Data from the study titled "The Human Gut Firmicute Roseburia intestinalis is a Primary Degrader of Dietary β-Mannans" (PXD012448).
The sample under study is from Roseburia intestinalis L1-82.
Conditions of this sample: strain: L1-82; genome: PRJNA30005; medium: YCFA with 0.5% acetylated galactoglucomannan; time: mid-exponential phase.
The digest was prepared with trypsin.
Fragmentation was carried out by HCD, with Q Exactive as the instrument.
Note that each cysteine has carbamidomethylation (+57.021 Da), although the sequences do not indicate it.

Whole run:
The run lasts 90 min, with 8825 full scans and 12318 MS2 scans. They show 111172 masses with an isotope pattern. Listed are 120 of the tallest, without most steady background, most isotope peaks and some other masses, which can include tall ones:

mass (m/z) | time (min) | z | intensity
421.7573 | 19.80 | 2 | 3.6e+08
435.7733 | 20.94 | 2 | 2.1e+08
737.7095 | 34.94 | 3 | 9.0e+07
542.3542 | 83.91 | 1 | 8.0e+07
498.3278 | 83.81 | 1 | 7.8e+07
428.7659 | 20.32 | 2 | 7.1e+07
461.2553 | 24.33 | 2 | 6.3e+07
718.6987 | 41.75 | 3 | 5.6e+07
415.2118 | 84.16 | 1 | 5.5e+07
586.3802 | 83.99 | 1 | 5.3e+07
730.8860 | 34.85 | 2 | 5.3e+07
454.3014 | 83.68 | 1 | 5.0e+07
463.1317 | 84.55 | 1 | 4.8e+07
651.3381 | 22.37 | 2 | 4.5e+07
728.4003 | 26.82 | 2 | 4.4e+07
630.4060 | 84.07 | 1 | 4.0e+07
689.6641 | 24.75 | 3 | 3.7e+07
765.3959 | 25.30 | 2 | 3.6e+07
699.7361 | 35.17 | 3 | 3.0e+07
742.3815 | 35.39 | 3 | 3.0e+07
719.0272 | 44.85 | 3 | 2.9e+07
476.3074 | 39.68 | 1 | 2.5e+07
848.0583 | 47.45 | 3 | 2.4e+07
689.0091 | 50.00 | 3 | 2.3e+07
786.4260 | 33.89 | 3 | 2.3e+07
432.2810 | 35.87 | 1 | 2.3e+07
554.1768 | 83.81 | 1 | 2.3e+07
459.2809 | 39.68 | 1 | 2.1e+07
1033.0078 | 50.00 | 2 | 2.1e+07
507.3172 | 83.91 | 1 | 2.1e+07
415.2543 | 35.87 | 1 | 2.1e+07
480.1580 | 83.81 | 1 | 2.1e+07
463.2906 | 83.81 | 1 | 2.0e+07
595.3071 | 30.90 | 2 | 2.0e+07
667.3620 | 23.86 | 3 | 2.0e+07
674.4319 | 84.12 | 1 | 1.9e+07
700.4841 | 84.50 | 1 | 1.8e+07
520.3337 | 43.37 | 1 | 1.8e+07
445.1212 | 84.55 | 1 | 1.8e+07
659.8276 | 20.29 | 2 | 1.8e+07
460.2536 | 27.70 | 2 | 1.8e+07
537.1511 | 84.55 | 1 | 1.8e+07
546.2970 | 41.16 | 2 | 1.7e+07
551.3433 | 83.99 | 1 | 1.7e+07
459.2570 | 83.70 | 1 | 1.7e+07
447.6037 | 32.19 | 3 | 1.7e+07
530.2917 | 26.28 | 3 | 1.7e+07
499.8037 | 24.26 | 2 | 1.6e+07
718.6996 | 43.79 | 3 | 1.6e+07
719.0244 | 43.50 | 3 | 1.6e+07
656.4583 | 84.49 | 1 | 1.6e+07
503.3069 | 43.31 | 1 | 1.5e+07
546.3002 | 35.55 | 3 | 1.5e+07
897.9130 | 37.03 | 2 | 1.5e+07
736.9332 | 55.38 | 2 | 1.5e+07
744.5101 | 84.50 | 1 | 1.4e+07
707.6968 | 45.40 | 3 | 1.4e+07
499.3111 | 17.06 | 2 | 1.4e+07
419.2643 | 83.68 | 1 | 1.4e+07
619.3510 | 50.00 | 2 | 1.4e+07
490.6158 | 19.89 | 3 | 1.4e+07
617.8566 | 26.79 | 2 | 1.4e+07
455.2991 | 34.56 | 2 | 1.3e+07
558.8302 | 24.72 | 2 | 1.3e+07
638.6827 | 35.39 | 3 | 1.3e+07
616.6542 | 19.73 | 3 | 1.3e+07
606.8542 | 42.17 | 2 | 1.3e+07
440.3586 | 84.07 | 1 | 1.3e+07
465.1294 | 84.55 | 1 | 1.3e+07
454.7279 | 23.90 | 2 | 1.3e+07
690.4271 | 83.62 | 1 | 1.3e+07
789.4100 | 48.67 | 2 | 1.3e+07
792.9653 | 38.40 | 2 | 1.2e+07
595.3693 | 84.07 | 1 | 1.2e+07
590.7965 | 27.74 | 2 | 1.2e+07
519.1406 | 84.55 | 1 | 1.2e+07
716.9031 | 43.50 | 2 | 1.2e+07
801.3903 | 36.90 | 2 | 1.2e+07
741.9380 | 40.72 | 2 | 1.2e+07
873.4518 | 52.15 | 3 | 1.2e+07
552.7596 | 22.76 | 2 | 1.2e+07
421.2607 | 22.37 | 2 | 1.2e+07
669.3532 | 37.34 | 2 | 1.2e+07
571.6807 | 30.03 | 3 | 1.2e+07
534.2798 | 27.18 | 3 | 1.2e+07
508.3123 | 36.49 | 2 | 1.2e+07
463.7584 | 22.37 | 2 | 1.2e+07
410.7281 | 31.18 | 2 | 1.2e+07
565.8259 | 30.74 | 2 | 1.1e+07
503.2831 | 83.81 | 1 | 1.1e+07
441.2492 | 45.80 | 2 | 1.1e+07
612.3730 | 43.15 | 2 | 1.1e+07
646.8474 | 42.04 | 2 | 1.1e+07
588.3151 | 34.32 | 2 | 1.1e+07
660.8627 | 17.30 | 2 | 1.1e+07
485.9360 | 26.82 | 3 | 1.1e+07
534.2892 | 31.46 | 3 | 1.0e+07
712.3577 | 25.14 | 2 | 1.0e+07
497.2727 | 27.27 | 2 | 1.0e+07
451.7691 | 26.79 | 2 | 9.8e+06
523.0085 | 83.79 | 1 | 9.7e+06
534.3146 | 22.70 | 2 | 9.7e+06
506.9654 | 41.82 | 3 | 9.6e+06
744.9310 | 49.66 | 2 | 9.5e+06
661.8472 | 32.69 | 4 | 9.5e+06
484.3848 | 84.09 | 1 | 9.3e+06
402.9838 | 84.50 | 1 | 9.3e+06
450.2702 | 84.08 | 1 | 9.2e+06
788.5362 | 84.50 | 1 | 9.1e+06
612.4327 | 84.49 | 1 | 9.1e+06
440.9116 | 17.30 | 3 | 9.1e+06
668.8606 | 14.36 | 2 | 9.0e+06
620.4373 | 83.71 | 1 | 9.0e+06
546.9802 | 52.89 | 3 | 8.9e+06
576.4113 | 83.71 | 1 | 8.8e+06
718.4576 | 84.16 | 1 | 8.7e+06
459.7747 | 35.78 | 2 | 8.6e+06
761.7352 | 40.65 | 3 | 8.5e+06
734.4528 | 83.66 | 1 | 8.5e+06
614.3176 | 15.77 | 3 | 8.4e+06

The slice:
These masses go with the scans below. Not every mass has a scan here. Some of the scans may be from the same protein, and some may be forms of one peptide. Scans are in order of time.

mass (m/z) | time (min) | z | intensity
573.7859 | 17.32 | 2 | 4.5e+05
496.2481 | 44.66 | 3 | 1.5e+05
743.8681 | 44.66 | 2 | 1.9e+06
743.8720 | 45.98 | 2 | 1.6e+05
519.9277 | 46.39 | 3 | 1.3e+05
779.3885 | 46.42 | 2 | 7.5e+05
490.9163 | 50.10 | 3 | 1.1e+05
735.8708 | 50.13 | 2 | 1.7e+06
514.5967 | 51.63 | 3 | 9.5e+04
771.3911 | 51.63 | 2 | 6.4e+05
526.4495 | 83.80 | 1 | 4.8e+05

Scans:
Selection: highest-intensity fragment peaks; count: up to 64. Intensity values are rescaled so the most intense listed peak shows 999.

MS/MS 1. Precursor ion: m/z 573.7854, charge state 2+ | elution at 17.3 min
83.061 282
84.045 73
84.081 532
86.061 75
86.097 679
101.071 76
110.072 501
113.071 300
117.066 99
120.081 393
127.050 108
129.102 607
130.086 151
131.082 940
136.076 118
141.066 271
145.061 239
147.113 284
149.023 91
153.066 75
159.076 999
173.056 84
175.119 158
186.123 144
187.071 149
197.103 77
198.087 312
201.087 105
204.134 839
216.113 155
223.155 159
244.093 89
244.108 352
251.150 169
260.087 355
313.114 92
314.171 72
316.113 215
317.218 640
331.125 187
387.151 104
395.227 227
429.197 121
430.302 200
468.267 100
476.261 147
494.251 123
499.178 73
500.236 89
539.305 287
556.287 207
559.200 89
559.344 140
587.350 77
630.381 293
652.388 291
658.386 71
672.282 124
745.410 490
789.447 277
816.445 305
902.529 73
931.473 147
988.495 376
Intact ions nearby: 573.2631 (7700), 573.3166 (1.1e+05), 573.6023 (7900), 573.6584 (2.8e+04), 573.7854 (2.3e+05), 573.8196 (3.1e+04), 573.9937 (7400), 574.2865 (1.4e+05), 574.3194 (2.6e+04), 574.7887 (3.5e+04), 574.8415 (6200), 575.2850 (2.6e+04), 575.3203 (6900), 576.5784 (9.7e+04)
Match: ASGDADAEIIGK
Conf.: firm, 99%
Other candidates: none found
Peak assignments: Imm-E-H2O 84.045, Imm-K-NH3 84.081, Imm-L/I 86.097, int(SG-CO) 117.066, int(SG-H2O) 127.050, y1-H2O 129.102, y1-NH3 130.086, a2 131.082, b2-H2O 141.066, int(SG) 145.061, y1 147.113, b2 159.076, int(GD) 173.056, y2-H2O 186.123, int(DA) 187.071, b3-H2O 198.087, int(AE) 201.087, y2 204.134, int(GDA) 244.093, int(SGD) 260.087, b4-H2O 313.114, int(AEI) 314.171, int(DAE) 316.113, y3 317.218, b4 331.125, int(ADAE) 387.151, int(DAEI) 429.197, y4 430.302, b6-H2O 499.178, y5 559.344, y6 630.381, y7 745.410, y8 816.445, y9 931.473, y10 988.495

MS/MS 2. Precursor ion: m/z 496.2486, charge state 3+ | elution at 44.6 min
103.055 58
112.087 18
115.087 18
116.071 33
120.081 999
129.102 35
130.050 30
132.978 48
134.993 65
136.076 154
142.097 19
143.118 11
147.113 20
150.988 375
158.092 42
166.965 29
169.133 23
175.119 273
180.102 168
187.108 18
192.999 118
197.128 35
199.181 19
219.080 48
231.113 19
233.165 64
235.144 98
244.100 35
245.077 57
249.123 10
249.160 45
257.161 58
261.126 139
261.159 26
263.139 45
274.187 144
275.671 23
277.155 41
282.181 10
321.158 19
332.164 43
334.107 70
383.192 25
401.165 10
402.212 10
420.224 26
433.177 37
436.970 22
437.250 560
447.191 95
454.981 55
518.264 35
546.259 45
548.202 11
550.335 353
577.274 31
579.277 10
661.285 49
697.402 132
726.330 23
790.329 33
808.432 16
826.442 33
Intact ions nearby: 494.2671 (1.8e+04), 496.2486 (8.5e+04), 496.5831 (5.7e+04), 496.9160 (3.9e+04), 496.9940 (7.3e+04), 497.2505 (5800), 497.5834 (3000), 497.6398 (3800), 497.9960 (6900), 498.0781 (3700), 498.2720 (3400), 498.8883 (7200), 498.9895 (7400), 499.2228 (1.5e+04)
Match: LM[+15.9949]ADVDEFLYVR
Conf.: firm, 99%
Other candidates: none found
Peak assignments: Imm-R-NH3 112.087, Imm-F 120.081, Imm-Y 136.076, y1-NH3 158.092, y1 175.119, b2-CH4SO 197.128, int(M[+15.9949]A) 219.080, int(FL-CO) 233.165, int(YV-CO) 235.144, int(DE) 245.077, int(LY-CO) 249.160, y2-NH3 257.161, b2 261.126, int(FL) 261.159, int(YV) 263.139, y2 274.187, y4^2 275.671, int(LY) 277.155, b3 332.164, int(M[+15.9949]AD) 334.107, b4-CH4SO 383.192, int(ADVD) 401.165, y3-NH3 420.224, int(M[+15.9949]ADV) 433.177, y3 437.250, b4 447.191, a5 518.264, b5 546.259, y4 550.335, b6 661.285, y5 697.402, b7-CH4SO 726.330, b7 790.329, y6-H2O 808.432, y6 826.442

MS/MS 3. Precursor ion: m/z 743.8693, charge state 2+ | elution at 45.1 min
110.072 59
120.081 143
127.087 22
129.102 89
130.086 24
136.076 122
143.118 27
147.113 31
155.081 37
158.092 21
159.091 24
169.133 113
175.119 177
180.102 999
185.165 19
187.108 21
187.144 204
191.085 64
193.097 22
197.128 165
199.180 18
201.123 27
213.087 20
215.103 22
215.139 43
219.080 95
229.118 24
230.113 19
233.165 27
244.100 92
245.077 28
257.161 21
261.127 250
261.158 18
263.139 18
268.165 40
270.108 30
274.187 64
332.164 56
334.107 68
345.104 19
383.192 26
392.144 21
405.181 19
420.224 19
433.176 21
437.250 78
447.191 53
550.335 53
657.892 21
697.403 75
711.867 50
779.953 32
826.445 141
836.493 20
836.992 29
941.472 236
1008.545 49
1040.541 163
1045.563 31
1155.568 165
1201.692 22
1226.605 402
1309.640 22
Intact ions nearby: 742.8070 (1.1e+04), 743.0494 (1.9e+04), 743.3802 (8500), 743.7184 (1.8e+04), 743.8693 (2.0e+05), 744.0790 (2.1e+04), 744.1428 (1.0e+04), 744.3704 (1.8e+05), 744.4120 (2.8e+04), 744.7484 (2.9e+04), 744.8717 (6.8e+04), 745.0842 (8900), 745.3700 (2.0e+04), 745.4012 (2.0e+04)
Same neutral mass as scan 2, at another charge and at about the same time. The peaks in common include scan 2's b3, b4, y1, y2, y3, y4, y5 and y6.
Match: LM[+15.9949]ADVDEFLYVR
Conf.: firm, 99%
Other candidates: none found
Peak assignments: Imm-F 120.081, Imm-Y 136.076, y1-NH3 158.092, y1 175.119, int(DV-CO) 187.108, int(M[+15.9949]A-CO) 191.085, b2-CH4SO 197.128, int(DV) 215.103, int(M[+15.9949]A) 219.080, int(FL-CO) 233.165, int(DE) 245.077, y2-NH3 257.161, b2 261.127, int(FL) 261.158, int(YV) 263.139, b3-CH4SO 268.165, y2 274.187, b3 332.164, int(M[+15.9949]AD) 334.107, b4-CH4SO 383.192, int(DEF) 392.144, y3-NH3 420.224, int(M[+15.9949]ADV) 433.176, y3 437.250, b4 447.191, y4 550.335, y5 697.403, parent-CH4SO^2 711.867, y6 826.445, y7 941.472, y8 1040.541, y9 1155.568, y10 1226.605, y11-CH4SO 1309.640

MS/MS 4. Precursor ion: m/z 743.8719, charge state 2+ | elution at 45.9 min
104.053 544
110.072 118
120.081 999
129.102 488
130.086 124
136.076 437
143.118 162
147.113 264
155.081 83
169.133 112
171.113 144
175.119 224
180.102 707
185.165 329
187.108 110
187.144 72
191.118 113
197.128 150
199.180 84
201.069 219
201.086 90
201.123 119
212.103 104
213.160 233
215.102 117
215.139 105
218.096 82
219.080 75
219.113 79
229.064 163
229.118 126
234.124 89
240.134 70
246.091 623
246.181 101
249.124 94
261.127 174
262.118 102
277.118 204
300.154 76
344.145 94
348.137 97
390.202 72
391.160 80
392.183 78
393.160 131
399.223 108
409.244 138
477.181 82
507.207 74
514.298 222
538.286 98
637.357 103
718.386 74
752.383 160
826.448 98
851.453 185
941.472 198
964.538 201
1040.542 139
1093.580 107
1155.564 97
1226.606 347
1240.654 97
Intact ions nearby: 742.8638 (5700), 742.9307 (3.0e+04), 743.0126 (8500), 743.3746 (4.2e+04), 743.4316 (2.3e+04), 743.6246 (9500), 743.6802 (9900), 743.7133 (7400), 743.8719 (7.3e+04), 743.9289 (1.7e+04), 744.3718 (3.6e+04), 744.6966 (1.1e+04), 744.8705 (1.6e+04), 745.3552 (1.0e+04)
Same precursor as scan 3. Recurring here: scan 3's b2, y1, y6, y7, y8, y9 and y10.
Match: LM[+15.9949]ADVDEFLYVR
Conf.: good, 90%
Other candidates: none found
Peak assignments: Imm-M 104.053, Imm-F 120.081, Imm-Y 136.076, y1 175.119, b2-CH4SO 197.128, b2 261.127, int(VDE) 344.145, int(EFL) 390.202, y6 826.448, y7 941.472, y8 1040.542, y9 1155.564, y10 1226.606
Further peaks fit a co-eluting peptide: MNFELVDVEYVK [z=2] - y1 147.113, b2 246.091, y2 246.181, b3 393.160, y3 409.244, y4 538.286, y5 637.357, y6 752.383, y7 851.453, y8 964.538, y9 1093.580, y10 1240.654

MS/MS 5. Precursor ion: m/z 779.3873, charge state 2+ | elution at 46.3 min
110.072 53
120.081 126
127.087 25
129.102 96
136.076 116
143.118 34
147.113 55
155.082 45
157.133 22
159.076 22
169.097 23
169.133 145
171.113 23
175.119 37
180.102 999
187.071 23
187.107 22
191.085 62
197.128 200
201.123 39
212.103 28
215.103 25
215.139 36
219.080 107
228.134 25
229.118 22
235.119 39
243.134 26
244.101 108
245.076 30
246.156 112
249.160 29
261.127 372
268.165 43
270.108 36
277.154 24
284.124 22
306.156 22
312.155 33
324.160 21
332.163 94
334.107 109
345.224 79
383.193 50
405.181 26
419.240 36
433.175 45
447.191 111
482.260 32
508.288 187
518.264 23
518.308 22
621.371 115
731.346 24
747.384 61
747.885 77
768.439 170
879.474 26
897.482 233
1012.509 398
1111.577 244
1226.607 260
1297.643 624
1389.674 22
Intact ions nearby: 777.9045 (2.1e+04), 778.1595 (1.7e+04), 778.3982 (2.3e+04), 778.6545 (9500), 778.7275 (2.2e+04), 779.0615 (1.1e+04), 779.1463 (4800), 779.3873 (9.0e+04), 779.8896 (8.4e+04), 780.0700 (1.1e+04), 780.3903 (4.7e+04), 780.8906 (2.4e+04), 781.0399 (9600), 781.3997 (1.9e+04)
Relative to scan 4, this peptide measures about 71.03 Da heavier. The peaks in common include that scan's b2. Moved by the same mass: scan 4's y1 to 246.156 (y2 here), y6 to 897.482 (y7 here), y7 to 1012.509 (y8 here), y8 to 1111.577 (y9 here), y9 to 1226.607 (y10 here).
Match: LM[+15.9949]ADVDEFLYVRA
Conf.: firm, 99%
Other candidates: none found
Peak assignments: Imm-F 120.081, Imm-Y 136.076, int(AD-CO) 159.076, int(AD) 187.071, int(DV-CO) 187.107, int(M[+15.9949]A-CO) 191.085, b2-CH4SO 197.128, int(DV) 215.103, int(M[+15.9949]A) 219.080, int(DE) 245.076, y2 246.156, int(LY-CO) 249.160, b2 261.127, b3-CH4SO 268.165, int(LY) 277.154, b3 332.163, int(M[+15.9949]AD) 334.107, y3 345.224, b4-CH4SO 383.193, int(YVR) 419.240, int(M[+15.9949]ADV) 433.175, b4 447.191, b5-CH4SO 482.260, y4 508.288, y5 621.371, parent-CH4SO^2 747.384, parent-CH4SO^2 isotope 747.885, y6 768.439, y7-H2O 879.474, y7 897.482, y8 1012.509, y9 1111.577, y10 1226.607, y11 1297.643

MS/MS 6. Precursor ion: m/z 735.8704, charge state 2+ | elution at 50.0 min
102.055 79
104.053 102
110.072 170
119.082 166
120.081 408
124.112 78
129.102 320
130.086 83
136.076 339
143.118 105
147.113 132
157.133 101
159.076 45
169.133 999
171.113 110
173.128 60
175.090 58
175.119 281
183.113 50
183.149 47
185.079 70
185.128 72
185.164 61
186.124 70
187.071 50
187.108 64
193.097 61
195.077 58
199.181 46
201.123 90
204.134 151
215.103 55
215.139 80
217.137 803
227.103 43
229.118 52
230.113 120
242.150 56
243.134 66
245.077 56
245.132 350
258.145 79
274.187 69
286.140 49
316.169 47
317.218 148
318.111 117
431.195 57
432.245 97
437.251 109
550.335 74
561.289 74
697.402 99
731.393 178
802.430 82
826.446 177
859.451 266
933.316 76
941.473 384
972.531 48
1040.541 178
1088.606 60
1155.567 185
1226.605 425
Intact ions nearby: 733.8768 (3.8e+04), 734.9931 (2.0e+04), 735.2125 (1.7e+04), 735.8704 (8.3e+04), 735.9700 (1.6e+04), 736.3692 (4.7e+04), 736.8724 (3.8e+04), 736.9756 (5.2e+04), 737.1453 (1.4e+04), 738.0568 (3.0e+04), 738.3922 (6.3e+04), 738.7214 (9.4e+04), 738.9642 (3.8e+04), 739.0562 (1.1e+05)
Relative to scan 2, the neutral mass is about 16.00 Da lighter. Shared peaks include scan 2's y1, y2, y3, y4, y5 and y6. Shifted by that mass: scan 2's b2 to 245.132, b3 to 316.169, b4 to 431.195.
Match: LMADVDEFLYVR
Conf.: firm, 99%
Other candidates: none found
Peak assignments: Imm-E 102.055, Imm-M 104.053, Imm-F 120.081, Imm-Y 136.076, int(AD-CO) 159.076, y1 175.119, int(AD) 187.071, int(DV-CO) 187.108, int(DV) 215.103, a2 217.137, int(DE) 245.077, b2 245.132, y2 274.187, int(ADV) 286.140, b3 316.169, int(MAD) 318.111, b4 431.195, y3 437.251, y4 550.335, y5 697.402, y6 826.446, y7 941.473, y8 1040.541, y9 1155.567, y10 1226.605

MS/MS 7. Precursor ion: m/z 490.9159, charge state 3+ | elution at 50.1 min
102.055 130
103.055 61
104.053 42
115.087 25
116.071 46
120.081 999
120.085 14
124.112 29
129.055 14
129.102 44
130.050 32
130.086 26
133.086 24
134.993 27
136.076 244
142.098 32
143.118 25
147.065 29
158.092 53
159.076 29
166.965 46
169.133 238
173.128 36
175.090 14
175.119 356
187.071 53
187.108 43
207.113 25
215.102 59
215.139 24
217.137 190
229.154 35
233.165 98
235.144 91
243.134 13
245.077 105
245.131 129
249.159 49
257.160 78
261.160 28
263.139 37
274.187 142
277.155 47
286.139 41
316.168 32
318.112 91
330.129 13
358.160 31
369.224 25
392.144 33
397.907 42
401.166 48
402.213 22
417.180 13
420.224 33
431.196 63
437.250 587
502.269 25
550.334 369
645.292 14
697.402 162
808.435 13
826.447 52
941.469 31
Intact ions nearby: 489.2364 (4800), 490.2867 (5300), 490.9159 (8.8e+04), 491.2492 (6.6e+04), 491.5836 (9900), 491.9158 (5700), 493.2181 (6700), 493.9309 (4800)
The same neutral mass as scan 6, in a different charge state and at about the same time. Shared peaks include that scan's b4, y1, y2, y3, y4, y5, y6 and y7.
Match: LMADVDEFLYVR
Conf.: firm, 99%
Other candidates: none found
Peak assignments: Imm-E 102.055, Imm-M 104.053, Imm-F 120.081, Imm-Y 136.076, y1-NH3 158.092, int(AD-CO) 159.076, y1 175.119, int(AD) 187.071, int(DV-CO) 187.108, int(DV) 215.102, a2 217.137, int(FL-CO) 233.165, int(YV-CO) 235.144, int(DE) 245.077, b2 245.131, int(LY-CO) 249.159, y2-NH3 257.160, int(FL) 261.160, int(YV) 263.139, y2 274.187, int(LY) 277.155, int(ADV) 286.139, b3 316.168, int(MAD) 318.112, int(DVD) 330.129, int(DEF) 392.144, int(ADVD) 401.166, int(MADV) 417.180, y3-NH3 420.224, b4 431.196, y3 437.250, y4 550.334, b6 645.292, y5 697.402, y6-H2O 808.435, y6 826.447, y7 941.469

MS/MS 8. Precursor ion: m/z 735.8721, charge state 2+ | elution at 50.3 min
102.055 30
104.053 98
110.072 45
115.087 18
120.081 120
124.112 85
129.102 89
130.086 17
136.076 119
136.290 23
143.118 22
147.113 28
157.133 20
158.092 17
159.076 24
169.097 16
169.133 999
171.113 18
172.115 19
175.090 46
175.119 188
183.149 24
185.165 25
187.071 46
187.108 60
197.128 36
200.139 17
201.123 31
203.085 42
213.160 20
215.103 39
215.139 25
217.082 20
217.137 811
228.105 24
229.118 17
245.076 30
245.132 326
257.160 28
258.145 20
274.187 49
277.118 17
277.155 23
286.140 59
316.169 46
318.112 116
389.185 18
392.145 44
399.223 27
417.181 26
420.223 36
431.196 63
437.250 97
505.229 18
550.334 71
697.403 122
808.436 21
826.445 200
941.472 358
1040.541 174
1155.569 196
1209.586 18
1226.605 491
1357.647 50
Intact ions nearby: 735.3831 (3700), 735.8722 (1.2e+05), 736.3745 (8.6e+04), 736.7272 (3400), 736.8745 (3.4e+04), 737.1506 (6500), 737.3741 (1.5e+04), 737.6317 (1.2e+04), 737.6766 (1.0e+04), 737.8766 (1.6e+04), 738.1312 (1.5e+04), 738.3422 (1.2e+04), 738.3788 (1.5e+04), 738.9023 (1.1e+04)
Same precursor as scan 6 and at about the same time. Recurring here: scan 6's y3, y4, y5, y6, y7, y8, y9 and y10.
Match: LMADVDEFLYVR
Conf.: firm, 99%
Other candidates: none found
Peak assignments: Imm-E 102.055, Imm-M 104.053, Imm-F 120.081, Imm-Y 136.076, y1-NH3 158.092, int(AD-CO) 159.076, int(MA-CO) 175.090, y1 175.119, int(AD) 187.071, int(DV-CO) 187.108, int(MA) 203.085, int(DV) 215.103, int(DE-CO) 217.082, a2 217.137, int(DE) 245.076, b2 245.132, y2-NH3 257.160, y2 274.187, int(EF) 277.118, int(LY) 277.155, int(ADV) 286.140, b3 316.169, int(MAD) 318.112, int(DEF) 392.145, int(MADV) 417.181, y3-NH3 420.223, b4 431.196, y3 437.250, int(DEFL) 505.229, y4 550.334, y5 697.403, y6-H2O 808.436, y6 826.445, y7 941.472, y8 1040.541, y9 1155.569, y10-NH3 1209.586, y10 1226.605, y11 1357.647

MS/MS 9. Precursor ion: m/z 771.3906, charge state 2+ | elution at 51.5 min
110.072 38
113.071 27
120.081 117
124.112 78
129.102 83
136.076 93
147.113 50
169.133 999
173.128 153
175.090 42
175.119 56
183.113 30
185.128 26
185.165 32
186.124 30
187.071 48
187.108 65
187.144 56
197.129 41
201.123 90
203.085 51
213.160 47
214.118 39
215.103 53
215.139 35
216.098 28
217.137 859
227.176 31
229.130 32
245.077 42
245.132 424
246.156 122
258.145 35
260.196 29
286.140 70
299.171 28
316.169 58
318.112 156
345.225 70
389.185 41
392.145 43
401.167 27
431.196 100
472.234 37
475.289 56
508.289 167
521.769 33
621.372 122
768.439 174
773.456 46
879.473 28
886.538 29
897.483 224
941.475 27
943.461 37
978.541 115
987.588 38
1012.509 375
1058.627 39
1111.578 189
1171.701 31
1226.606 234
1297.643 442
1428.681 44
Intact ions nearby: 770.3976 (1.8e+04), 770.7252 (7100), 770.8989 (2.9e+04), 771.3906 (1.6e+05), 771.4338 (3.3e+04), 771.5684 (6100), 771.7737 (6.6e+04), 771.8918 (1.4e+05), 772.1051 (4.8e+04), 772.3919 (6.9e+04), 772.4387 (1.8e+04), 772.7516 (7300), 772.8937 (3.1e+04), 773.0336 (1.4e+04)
Compared with scan 5, this peptide measures about 15.99 Da lighter. The peaks in common include scan 5's y4, y5, y6, y7, y8, y9, y10 and y11. Shifted by that mass: that scan's b2 to 245.132, b3 to 316.169, b4 to 431.196.
Match: LMADVDEFLYVRA
Conf.: firm, 99%
Other candidates: none found
Peak assignments: Imm-F 120.081, Imm-Y 136.076, int(MA-CO) 175.090, int(AD) 187.071, int(DV-CO) 187.108, int(MA) 203.085, int(DV) 215.103, a2 217.137, y2-NH3 229.130, int(DE) 245.077, b2 245.132, y2 246.156, int(ADV) 286.140, b3 316.169, int(MAD) 318.112, y3 345.225, int(DEF) 392.145, int(ADVD) 401.167, b4 431.196, y4 508.289, y5 621.372, y6 768.439, y7-H2O 879.473, y7 897.483, y8 1012.509, y9 1111.578, y10 1226.606, y11 1297.643, y12 1428.681

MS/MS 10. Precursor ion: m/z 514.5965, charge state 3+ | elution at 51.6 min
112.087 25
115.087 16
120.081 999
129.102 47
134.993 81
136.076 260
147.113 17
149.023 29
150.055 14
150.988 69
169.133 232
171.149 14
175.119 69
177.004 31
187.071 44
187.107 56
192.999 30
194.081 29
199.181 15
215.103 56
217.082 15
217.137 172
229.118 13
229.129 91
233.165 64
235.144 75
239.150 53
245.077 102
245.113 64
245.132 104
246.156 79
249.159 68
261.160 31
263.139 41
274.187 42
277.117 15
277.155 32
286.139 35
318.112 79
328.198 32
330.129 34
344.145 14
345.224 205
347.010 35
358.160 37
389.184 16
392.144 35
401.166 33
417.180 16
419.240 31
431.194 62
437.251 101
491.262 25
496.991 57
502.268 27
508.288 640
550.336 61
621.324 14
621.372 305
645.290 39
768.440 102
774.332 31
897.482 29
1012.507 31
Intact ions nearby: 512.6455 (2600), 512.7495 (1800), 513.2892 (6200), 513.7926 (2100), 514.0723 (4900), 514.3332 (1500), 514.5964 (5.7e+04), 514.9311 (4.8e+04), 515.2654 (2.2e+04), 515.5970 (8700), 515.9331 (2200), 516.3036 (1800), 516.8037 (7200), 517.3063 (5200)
The same neutral mass as scan 9, in a different charge state and at about the same time. The peaks in common include scan 9's b4, y2, y3, y4, y5, y6, y7 and y8.
Match: LMADVDEFLYVRA
Conf.: firm, 99%
Other candidates: none found
Peak assignments: Imm-R-NH3 112.087, Imm-F 120.081, Imm-Y 136.076, int(AD) 187.071, int(DV-CO) 187.107, int(DV) 215.103, int(DE-CO) 217.082, a2 217.137, y2-NH3 229.129, int(FL-CO) 233.165, int(YV-CO) 235.144, int(DE) 245.077, b2 245.132, y2 246.156, int(LY-CO) 249.159, int(FL) 261.160, int(YV) 263.139, int(EF) 277.117, int(LY) 277.155, int(ADV) 286.139, int(MAD) 318.112, y3-NH3 328.198, int(DVD) 330.129, int(VDE) 344.145, y3 345.224, int(DEF) 392.144, int(ADVD) 401.166, int(MADV) 417.180, int(YVR) 419.240, b4 431.194, y4-NH3 491.262, y4 508.288, y5 621.372, b6 645.290, y6 768.440, b7 774.332, y7 897.482, y8 1012.507

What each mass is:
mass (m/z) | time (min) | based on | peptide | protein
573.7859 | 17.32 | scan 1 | ASGDADAEIIGK | SH3 domain protein (C7G5R8)
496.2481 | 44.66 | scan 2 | LM[+15.9949]ADVDEFLYVR | SH3 domain protein (C7G5R8)
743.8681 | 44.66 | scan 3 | LM[+15.9949]ADVDEFLYVR | SH3 domain protein (C7G5R8)
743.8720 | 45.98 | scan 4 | LM[+15.9949]ADVDEFLYVR | SH3 domain protein (C7G5R8)
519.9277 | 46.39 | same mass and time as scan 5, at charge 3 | LM[+15.9949]ADVDEFLYVRA | SH3 domain protein (C7G5R8)
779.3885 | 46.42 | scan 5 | LM[+15.9949]ADVDEFLYVRA | SH3 domain protein (C7G5R8)
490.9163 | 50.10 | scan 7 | LMADVDEFLYVR | SH3 domain protein (C7G5R8)
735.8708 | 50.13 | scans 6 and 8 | LMADVDEFLYVR | SH3 domain protein (C7G5R8)
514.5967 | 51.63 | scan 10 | LMADVDEFLYVRA | SH3 domain protein (C7G5R8)
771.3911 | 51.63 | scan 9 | LMADVDEFLYVRA | SH3 domain protein (C7G5R8)
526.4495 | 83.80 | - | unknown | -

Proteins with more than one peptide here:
- Scans 1, 2, 3, 4, 5, 6, 7, 8, 9 and 10: 3 peptides of SH3 domain protein (sleB_3, C7G5R8). These scans cover residues 181-204 of its 472 residues.